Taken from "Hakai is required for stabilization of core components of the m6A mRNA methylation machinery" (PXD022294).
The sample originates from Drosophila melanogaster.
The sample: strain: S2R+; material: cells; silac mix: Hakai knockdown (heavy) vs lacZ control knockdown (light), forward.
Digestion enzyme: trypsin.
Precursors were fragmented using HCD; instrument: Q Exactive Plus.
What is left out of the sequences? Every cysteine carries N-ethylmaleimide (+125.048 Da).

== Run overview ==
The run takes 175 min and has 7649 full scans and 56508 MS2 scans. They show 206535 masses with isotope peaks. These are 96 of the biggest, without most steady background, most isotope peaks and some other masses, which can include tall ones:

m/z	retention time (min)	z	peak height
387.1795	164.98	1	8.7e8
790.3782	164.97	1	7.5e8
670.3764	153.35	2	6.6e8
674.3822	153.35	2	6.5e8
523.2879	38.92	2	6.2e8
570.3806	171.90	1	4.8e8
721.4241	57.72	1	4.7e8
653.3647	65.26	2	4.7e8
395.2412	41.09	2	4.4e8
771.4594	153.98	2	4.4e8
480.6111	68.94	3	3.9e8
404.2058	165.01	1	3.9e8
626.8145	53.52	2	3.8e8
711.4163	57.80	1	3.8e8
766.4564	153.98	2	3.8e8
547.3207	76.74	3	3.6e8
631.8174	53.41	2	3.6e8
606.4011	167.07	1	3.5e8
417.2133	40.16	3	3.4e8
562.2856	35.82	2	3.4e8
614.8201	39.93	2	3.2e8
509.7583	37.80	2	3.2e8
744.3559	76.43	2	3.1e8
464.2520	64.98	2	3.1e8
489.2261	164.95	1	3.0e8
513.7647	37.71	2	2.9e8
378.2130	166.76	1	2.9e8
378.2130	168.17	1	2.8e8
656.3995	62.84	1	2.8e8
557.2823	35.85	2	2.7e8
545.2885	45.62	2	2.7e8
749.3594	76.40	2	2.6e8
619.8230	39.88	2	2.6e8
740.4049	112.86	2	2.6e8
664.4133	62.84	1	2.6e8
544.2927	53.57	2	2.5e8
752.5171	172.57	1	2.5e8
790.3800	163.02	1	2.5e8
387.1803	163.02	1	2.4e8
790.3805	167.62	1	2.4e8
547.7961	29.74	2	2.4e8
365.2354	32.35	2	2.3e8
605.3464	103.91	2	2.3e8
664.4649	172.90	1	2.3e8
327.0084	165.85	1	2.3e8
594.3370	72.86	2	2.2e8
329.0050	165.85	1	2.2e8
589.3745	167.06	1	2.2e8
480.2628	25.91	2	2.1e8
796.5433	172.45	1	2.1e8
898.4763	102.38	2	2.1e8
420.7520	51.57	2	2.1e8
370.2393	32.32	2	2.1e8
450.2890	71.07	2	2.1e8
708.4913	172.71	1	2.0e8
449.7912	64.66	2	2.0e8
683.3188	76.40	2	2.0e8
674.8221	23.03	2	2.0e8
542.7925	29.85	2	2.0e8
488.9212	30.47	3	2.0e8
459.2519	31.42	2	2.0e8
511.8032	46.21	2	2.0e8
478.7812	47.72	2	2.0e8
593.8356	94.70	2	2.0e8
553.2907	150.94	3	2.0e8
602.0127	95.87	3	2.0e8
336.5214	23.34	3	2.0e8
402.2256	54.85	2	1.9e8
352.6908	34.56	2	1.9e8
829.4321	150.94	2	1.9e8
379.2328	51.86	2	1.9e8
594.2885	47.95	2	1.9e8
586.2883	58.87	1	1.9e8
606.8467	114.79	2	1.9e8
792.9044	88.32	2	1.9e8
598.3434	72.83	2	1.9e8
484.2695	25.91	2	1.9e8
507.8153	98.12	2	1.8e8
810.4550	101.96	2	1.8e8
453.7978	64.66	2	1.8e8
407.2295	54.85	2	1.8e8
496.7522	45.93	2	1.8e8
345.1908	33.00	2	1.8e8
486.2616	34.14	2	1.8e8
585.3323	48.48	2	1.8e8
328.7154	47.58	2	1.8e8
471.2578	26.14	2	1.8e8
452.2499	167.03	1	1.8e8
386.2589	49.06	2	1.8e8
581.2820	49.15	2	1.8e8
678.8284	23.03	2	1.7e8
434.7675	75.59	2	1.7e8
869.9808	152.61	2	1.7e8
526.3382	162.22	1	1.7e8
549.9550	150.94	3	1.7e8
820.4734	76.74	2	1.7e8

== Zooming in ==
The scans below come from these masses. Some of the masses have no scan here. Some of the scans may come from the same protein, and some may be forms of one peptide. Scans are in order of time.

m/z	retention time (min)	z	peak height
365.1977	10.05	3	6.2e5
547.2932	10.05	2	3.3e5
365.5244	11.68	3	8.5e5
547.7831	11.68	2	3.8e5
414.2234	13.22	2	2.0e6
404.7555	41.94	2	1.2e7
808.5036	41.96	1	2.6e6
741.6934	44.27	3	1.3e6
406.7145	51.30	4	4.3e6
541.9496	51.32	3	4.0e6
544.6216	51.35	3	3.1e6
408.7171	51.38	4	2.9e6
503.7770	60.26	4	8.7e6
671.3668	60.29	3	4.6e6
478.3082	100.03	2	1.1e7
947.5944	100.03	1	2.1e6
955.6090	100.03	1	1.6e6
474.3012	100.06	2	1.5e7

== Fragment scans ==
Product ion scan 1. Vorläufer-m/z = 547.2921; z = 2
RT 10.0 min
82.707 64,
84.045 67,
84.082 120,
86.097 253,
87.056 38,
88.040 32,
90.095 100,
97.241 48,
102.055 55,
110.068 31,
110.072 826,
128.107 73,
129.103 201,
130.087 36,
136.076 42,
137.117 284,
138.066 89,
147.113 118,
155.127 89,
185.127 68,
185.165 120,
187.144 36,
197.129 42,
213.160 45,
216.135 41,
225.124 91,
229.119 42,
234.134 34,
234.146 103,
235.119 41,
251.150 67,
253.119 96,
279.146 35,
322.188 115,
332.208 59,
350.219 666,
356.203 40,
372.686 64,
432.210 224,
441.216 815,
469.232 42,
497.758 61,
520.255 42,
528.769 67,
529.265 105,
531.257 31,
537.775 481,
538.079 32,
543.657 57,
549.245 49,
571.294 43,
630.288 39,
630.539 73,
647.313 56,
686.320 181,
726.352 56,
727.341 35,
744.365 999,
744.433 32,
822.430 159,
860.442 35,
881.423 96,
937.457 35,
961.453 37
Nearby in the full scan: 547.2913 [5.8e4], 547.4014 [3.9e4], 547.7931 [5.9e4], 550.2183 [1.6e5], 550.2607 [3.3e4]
Sequence: VLHPNNGGASK (confidence 0.95)
From: LD02709p (Map60, Q7K180)
Matched peaks:
Imm-K-17: 84.082
Imm-L/I: 86.097
Imm-N: 87.056
Imm-H: 110.072
y1-18: 129.103
y1-17: 130.087
y1: 147.113
a2: 185.165
b2: 213.160
y2-18: 216.135
y2: 234.146
HP internal: 235.119
LH internal: 251.150
b3-18: 332.208
b3: 350.219
y8^2: 372.686
y9-18^2: 432.210
y9^2: 441.216
y10^2: 497.758
y7-17: 630.288
y7: 647.313
y8-18: 726.352
y8-17: 727.341
y8: 744.365
b9: 860.442
y9: 881.423

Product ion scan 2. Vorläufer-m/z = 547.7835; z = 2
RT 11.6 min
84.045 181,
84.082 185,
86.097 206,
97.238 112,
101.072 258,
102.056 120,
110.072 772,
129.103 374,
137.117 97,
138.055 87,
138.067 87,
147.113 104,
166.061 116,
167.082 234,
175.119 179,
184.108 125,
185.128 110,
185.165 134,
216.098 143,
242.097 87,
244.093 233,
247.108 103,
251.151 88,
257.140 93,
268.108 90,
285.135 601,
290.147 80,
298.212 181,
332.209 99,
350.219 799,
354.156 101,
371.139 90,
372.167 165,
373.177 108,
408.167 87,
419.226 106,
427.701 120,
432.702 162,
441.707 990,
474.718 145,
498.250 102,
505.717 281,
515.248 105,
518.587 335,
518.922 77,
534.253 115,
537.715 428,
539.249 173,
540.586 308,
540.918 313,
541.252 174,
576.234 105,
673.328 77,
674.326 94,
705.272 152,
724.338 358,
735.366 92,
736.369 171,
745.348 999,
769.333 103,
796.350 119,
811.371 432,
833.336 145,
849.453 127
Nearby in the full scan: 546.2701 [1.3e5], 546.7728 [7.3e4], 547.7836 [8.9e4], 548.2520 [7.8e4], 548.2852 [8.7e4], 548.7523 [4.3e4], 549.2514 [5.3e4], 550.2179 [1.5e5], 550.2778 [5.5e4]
Against scan 1, this peptide measures about 0.98 Da heavier. Shared peaks include that scan's b3 and y1. Moved by the same mass, divided by the ion's charge: scan 1's y8 to 745.348, y8^2 to 373.177, y9^2 to 441.707, y10^2 to 498.250.
Sequence: VLHPNN[Deamidated]GGASK (confidence 0.95)
From: LD02709p (Map60, Q7K180)
Matched peaks:
Imm-K-17: 84.082
Imm-L/I: 86.097
Imm-H: 110.072
y1-18: 129.103
y1: 147.113
a2: 185.165
GAS internal: 216.098
b3-18: 332.209
b3: 350.219
y8^2: 373.177
y5: 419.226
y9-18^2: 432.702
y9^2: 441.707
y10^2: 498.250
y6: 534.253
y8: 745.348

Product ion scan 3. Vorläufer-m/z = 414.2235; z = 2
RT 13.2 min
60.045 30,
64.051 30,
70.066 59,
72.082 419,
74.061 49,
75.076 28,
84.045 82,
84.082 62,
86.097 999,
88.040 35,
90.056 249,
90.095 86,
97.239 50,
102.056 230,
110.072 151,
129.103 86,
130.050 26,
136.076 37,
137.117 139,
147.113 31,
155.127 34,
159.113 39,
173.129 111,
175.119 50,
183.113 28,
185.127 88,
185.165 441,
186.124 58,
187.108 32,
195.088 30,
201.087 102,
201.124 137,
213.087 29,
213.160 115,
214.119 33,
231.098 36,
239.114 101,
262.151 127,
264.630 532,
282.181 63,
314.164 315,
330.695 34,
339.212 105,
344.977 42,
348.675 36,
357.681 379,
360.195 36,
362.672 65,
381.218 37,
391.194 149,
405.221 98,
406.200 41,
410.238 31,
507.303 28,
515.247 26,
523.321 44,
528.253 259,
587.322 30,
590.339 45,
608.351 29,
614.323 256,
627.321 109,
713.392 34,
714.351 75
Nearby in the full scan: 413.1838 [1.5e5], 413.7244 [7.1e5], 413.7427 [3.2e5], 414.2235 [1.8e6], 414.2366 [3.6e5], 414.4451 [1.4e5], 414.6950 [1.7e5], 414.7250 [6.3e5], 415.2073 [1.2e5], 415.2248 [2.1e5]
Sequence: LSVHESR (confidence 0.99)
From: LD02709p (Map60, Q7K180)
Matched peaks:
Imm-S: 60.045
Imm-V: 72.082
Imm-E-18: 84.045
Imm-L/I: 86.097
Imm-E: 102.056
Imm-H: 110.072
SV-28 internal: 159.113
a2: 173.129
y1: 175.119
b2-18: 183.113
SV internal: 187.108
b2: 201.124
y2: 262.151
y4^2: 264.630
b3-18: 282.181
y5^2: 314.164
y6-18^2: 348.675
y6^2: 357.681
y3: 391.194
p-18^2: 405.221
y4: 528.253
y5: 627.321
y6: 714.351

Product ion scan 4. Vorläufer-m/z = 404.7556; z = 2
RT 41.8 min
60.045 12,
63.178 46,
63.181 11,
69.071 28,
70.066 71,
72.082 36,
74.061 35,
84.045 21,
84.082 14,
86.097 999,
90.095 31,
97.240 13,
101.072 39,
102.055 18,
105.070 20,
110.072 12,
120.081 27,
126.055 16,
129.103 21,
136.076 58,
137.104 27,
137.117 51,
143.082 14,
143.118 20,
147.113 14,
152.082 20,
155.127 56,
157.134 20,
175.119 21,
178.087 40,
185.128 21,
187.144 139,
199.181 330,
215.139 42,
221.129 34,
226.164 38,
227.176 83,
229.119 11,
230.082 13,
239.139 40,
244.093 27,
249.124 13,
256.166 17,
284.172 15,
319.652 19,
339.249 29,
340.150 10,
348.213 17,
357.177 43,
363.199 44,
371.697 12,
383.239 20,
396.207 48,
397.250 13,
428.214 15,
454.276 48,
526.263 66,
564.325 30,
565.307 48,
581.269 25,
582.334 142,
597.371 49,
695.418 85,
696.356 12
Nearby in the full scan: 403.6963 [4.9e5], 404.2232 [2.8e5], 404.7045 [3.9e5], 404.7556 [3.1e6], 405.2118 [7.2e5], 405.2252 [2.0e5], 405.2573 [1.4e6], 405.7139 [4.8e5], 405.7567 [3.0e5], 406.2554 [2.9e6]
Sequence: ILQDIAK[Label:13C(6)15N(2)] (confidence 0.98)
From: LD02709p (Map60, Q7K180)
Matched peaks:
Imm-Q-17: 84.045
Imm-L/I: 86.097
Imm-Q: 101.072
y1-18: 137.117
y1: 155.127
IA-28 internal: 157.134
IA internal: 185.128
a2: 199.181
y2: 226.164
b2: 227.176
DI internal: 229.119
QD internal: 244.093
y3: 339.249
y6^2: 348.213
LQD internal: 357.177
QDIA internal: 428.214
y4: 454.276
y5-18: 564.325
y5-17: 565.307
y5: 582.334
y6: 695.418

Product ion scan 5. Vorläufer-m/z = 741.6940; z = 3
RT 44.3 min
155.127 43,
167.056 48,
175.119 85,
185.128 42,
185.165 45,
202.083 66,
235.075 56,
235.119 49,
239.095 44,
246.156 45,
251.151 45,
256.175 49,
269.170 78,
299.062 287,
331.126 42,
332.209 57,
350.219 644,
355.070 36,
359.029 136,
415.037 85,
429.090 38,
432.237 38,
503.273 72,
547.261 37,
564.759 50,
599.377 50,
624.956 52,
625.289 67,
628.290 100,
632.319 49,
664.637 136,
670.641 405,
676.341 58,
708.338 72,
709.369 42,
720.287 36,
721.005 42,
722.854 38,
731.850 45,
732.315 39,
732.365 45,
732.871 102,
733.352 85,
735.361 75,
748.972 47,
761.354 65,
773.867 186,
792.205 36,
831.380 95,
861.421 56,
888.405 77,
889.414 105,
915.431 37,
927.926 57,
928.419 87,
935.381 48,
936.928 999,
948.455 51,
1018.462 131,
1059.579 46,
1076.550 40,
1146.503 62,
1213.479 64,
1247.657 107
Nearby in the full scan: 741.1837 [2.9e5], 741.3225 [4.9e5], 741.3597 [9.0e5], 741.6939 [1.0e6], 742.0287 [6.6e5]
Sequence: VLHPNN[Deamidated]GGASKQEQEEAWAR via the M+1 peak (confidence 0.90)
From: LD02709p (Map60, Q7K180)
Matched peaks:
y1: 175.119
a2: 185.165
HP internal: 235.119
y2: 246.156
LH internal: 251.151
b3-18: 332.209
b3: 350.219
y3: 432.237
y4: 503.273
y9-18^2: 564.759
y17^3: 624.956
y17^3 isotope: 625.289
y5: 632.319
y18^3: 670.641
b6: 676.341
y12-17^2: 708.338
p-18^3: 735.361
y6: 761.354
y14^2: 773.867
y15^2: 831.380
b9: 861.421
y16^2: 888.405
y7: 889.414
y17-18^2: 927.926
y17-17^2: 928.419
y17^2: 936.928
b10: 948.455
y8: 1018.462
b11: 1076.550

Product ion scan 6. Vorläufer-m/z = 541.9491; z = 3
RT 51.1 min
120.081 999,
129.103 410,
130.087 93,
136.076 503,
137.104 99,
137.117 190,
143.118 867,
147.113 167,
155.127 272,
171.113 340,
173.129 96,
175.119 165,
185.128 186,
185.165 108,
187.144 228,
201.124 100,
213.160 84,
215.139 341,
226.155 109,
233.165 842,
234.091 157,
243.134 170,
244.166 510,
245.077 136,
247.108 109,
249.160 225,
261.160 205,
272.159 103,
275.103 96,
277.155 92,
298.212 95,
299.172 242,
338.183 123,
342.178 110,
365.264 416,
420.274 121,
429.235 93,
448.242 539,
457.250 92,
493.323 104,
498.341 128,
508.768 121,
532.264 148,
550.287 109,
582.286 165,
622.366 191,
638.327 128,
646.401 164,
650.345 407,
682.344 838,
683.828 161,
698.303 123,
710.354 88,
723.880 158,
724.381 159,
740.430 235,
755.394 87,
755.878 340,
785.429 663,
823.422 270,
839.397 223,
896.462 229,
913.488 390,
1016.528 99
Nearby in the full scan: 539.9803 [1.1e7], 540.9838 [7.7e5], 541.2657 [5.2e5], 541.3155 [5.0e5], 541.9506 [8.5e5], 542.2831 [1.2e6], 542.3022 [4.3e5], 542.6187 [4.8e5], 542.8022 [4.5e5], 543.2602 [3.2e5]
Sequence: LFSLM[Oxidation]HQIHQEPK (confidence 0.99)
From: LD02709p (Map60, Q7K180)
Matched peaks:
Imm-F: 120.081
y1-18: 129.103
y1-17: 130.087
y1: 147.113
y2-18: 226.155
a2: 233.165
y2: 244.166
b2: 261.160
y8^2: 508.768
y9-64^2: 550.287
y9^2: 582.286
y5: 638.327
y11-64^2: 650.345
y11^2: 682.344
y12-64^2: 723.880
y12-64^2 isotope: 724.381
y12^2: 755.878
y8: 1016.528

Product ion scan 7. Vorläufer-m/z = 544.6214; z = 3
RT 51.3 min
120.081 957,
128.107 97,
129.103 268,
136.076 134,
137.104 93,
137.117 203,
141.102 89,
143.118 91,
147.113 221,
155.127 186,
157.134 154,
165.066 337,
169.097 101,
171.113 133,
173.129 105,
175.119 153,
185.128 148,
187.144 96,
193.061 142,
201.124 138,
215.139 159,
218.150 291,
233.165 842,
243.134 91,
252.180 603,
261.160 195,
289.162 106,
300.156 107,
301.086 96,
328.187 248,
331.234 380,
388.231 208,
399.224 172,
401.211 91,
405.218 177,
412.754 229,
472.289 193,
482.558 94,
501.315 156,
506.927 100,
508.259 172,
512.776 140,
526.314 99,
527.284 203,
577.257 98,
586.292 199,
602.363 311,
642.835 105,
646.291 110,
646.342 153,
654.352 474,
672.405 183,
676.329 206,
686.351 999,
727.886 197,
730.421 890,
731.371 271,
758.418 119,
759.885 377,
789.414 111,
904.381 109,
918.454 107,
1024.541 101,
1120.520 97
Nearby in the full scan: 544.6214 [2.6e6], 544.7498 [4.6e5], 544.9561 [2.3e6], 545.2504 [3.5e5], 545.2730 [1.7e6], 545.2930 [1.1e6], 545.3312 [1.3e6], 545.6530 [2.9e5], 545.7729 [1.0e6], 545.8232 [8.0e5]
Relative to scan 6, this peptide measures about 8.02 Da heavier. The peaks in common include scan 6's b2. Moved by the same mass, divided by the ion's charge: that scan's y1 to 155.127, y2 to 252.180, y5 to 646.342, y8 to 1024.541, y8^2 to 512.776.
Sequence: LFSLM[Oxidation]HQIHQEPK[Label:13C(6)15N(2)] (confidence 0.99)
From: LD02709p (Map60, Q7K180)
Matched peaks:
Imm-F: 120.081
y1-18: 137.117
y1: 155.127
a2: 233.165
y2: 252.180
b2: 261.160
y12^3: 506.927
y8^2: 512.776
y9^2: 586.292
y10^2: 642.835
y5: 646.342
y11-64^2: 654.352
y11^2: 686.351
y12-64^2: 727.886
y12^2: 759.885
y8: 1024.541

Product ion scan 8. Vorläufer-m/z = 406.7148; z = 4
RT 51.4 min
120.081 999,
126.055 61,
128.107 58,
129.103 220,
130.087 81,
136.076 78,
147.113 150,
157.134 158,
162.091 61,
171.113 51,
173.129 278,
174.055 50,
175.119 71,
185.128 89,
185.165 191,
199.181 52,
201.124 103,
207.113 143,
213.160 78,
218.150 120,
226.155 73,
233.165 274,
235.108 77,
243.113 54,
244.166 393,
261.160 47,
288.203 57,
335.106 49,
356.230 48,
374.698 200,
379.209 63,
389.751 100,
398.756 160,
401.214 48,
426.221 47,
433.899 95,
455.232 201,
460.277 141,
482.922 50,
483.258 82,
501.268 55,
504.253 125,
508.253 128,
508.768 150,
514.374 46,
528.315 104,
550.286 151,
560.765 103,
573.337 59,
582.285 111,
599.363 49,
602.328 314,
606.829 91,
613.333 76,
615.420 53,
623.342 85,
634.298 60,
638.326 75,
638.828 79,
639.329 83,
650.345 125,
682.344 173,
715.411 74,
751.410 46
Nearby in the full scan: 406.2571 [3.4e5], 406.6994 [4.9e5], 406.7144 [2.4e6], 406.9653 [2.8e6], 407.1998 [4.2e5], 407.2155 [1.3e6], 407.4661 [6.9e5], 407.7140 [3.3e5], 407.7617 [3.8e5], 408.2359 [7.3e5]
The same neutral mass as scan 6, in a different charge state and at about the same time. The peaks in common include scan 6's b2, y1, y2, y5, y8^2, y9^2 and y11^2.
Sequence: LFSLM[Oxidation]HQIHQEPK (confidence 0.99)
From: LD02709p (Map60, Q7K180)
Matched peaks:
Imm-F: 120.081
y1-18: 129.103
y1-17: 130.087
y1: 147.113
y2-18: 226.155
a2: 233.165
y2: 244.166
b2: 261.160
HQI internal: 379.209
y10^3: 426.221
y11^3: 455.232
y4-18: 483.258
y4: 501.268
y12^3: 504.253
IHQE internal: 508.253
y8^2: 508.768
y9-64^2: 550.286
y9^2: 582.285
y10-64^2: 606.829
y5: 638.326
y10^2: 638.828
y10^2 isotope: 639.329
y11-64^2: 650.345
y11^2: 682.344
y6: 751.410

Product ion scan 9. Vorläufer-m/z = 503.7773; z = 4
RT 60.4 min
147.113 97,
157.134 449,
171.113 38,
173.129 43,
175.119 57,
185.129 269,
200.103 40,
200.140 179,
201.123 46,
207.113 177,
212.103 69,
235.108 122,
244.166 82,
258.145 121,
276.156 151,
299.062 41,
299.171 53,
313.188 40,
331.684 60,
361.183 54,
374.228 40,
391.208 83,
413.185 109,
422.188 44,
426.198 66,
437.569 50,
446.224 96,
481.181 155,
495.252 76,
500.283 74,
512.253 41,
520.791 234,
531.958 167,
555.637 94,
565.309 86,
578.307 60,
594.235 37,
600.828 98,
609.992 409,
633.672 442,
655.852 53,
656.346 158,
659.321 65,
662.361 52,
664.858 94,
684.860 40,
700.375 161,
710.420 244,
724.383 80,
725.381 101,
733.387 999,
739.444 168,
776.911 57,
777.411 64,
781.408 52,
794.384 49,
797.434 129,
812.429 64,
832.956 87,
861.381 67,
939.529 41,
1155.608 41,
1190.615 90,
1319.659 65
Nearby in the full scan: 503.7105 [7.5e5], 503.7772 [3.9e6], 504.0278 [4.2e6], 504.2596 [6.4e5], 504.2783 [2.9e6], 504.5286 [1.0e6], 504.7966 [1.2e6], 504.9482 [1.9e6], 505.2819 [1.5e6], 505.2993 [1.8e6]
Sequence: LAYAKPNVDTPRPAIEEK (confidence 0.99)
From: LD02709p (Map60, Q7K180)
Matched peaks:
y1: 147.113
a2: 157.134
b2: 185.129
AK internal: 200.140
AY-28 internal: 207.113
PN internal: 212.103
AY internal: 235.108
y2-18: 258.145
y2: 276.156
PNVD internal: 426.198
y9^2: 520.791
y14^3: 531.958
y15^3: 555.637
y10^2: 578.307
y16^3: 609.992
y17^3: 633.672
y12^2: 684.860
y13-18^2: 724.383
y13^2: 733.387
y14^2: 797.434
y15^2: 832.956
y8: 939.529
y10: 1155.608

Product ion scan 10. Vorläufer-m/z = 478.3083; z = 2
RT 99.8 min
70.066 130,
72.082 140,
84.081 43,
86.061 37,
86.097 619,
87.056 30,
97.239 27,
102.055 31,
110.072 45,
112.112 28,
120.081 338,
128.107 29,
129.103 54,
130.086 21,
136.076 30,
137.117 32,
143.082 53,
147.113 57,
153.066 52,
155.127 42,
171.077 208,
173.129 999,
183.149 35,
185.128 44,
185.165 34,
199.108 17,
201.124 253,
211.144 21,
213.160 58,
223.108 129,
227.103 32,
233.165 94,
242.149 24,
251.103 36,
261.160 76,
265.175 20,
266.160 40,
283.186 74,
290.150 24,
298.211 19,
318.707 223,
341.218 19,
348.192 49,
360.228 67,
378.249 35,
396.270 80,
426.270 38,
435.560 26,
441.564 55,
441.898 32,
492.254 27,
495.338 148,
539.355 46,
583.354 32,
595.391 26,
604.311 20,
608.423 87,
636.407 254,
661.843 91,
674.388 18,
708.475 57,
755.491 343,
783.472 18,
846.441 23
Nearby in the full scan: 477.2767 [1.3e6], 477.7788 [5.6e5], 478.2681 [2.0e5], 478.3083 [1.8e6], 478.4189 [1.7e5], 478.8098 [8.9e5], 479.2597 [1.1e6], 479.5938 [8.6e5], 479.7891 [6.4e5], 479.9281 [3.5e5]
Sequence: SIFIVLQK[Label:13C(6)15N(2)] (confidence 0.99)
From: LD02709p (Map60, Q7K180)
Matched peaks:
Imm-V: 72.082
Imm-L/I: 86.097
Imm-F: 120.081
y1-18: 137.117
y1: 155.127
a2: 173.129
IV-28 internal: 185.165
b2: 201.124
IV internal: 213.160
IF-28 internal: 233.165
LQ internal: 242.149
IF internal: 261.160
y2-18: 265.175
y2-17: 266.160
y2: 283.186
VLQ internal: 341.218
b3: 348.192
FIV internal: 360.228
y6^2: 378.249
y3: 396.270
y4: 495.338
y5: 608.423
y6: 755.491
b7-18: 783.472

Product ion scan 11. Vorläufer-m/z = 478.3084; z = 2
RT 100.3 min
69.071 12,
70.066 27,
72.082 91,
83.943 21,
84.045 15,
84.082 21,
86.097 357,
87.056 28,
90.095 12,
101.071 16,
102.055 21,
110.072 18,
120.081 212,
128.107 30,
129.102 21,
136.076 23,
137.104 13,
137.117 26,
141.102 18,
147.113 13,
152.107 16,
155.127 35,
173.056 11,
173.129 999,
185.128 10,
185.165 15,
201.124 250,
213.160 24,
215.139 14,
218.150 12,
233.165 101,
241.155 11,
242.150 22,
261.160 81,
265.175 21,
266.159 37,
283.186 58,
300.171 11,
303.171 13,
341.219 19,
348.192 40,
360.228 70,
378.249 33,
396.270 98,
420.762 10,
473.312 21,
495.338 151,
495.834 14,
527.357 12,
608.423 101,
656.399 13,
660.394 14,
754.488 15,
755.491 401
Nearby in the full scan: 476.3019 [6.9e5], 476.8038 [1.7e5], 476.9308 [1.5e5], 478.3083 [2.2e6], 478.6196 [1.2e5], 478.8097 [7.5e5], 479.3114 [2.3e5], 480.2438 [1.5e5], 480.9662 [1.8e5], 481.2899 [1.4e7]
The same precursor as scan 10 and at about the same time. Shared peaks include that scan's b3, y1, y2, y3, y4, y5, y6 and y6^2.
Sequence: SIFIVLQK[Label:13C(6)15N(2)] (confidence 0.99)
From: LD02709p (Map60, Q7K180)
Matched peaks:
Imm-V: 72.082
Imm-Q-17: 84.045
Imm-L/I: 86.097
Imm-Q: 101.071
Imm-F: 120.081
y1-18: 137.117
y1: 155.127
a2: 173.129
IV-28 internal: 185.165
b2: 201.124
IV internal: 213.160
IF-28 internal: 233.165
LQ internal: 242.150
IF internal: 261.160
y2-18: 265.175
y2-17: 266.159
y2: 283.186
VLQ internal: 341.219
b3: 348.192
FIV internal: 360.228
y6^2: 378.249
y3: 396.270
IFIV internal: 473.312
y4: 495.338
y5: 608.423
y6: 755.491

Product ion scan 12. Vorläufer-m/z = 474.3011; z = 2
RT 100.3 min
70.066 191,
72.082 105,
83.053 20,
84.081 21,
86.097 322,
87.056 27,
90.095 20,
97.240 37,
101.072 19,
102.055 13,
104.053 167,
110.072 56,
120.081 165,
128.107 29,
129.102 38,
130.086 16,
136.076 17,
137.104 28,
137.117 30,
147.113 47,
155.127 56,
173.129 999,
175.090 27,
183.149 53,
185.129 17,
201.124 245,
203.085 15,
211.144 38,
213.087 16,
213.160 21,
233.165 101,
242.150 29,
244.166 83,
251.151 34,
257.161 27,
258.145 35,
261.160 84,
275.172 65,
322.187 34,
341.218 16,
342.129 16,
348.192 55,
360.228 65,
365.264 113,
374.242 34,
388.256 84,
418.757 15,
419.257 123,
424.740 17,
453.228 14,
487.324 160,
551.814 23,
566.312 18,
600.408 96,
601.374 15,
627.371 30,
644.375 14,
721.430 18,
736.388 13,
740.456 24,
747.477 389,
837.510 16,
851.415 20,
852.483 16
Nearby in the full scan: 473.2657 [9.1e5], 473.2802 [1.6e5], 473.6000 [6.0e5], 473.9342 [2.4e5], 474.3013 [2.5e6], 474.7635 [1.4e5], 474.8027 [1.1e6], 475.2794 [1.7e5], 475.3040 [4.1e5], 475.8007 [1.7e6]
Compared with scan 10, the neutral mass is about 8.01 Da lighter. Recurring here: scan 10's b2 and b3. Moved by the same mass: scan 10's y1 to 147.113, y2 to 275.172, y3 to 388.256, y4 to 487.324, y5 to 600.408.
Sequence: SIFIVLQK (confidence 0.99)
From: LD02709p (Map60, Q7K180)
Matched peaks:
Imm-V: 72.082
Imm-K-17: 84.081
Imm-L/I: 86.097
Imm-Q: 101.072
Imm-F: 120.081
y1-18: 129.102
y1-17: 130.086
y1: 147.113
a2: 173.129
b2: 201.124
IV internal: 213.160
IF-28 internal: 233.165
LQ internal: 242.150
y4^2: 244.166
y2-18: 257.161
y2-17: 258.145
IF internal: 261.160
y2: 275.172
VLQ internal: 341.218
b3: 348.192
FIV internal: 360.228
y6^2: 374.242
y3: 388.256
y4: 487.324
y5: 600.408
y6: 747.477

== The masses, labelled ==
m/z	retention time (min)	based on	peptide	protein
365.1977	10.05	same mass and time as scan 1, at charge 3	VLHPNNGGASK	Map60
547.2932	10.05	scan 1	VLHPNNGGASK	Map60
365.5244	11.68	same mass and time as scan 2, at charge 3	VLHPNN[Deamidated]GGASK	Map60
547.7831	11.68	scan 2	VLHPNN[Deamidated]GGASK	Map60
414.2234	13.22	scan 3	LSVHESR	Map60
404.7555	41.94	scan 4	ILQDIAK[Label:13C(6)15N(2)]	Map60
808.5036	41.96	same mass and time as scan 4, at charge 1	ILQDIAK[Label:13C(6)15N(2)]	Map60
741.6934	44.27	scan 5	VLHPNN[Deamidated]GGASKQEQEEAWAR via the M+1 peak	Map60
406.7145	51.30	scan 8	LFSLM[Oxidation]HQIHQEPK	Map60
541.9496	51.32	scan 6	LFSLM[Oxidation]HQIHQEPK	Map60
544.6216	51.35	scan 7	LFSLM[Oxidation]HQIHQEPK[Label:13C(6)15N(2)]	Map60
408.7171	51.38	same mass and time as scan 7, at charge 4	LFSLM[Oxidation]HQIHQEPK[Label:13C(6)15N(2)]	Map60
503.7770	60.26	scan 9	LAYAKPNVDTPRPAIEEK	Map60
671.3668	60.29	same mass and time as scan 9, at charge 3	LAYAKPNVDTPRPAIEEK	Map60
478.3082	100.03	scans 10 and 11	SIFIVLQK[Label:13C(6)15N(2)]	Map60
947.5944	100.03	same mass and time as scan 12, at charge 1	SIFIVLQK	Map60
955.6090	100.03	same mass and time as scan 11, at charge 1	SIFIVLQK[Label:13C(6)15N(2)]	Map60
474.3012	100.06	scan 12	SIFIVLQK	Map60

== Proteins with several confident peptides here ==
- Scans 1, 2, 3, 4, 5, 6, 7, 8, 9, 10, 11 and 12: 7 peptides of LD02709p (Map60, Q7K180). These scans cover residues 8-14, 17-36, 43-57, 72-84 and 151-168 of its 440 residues.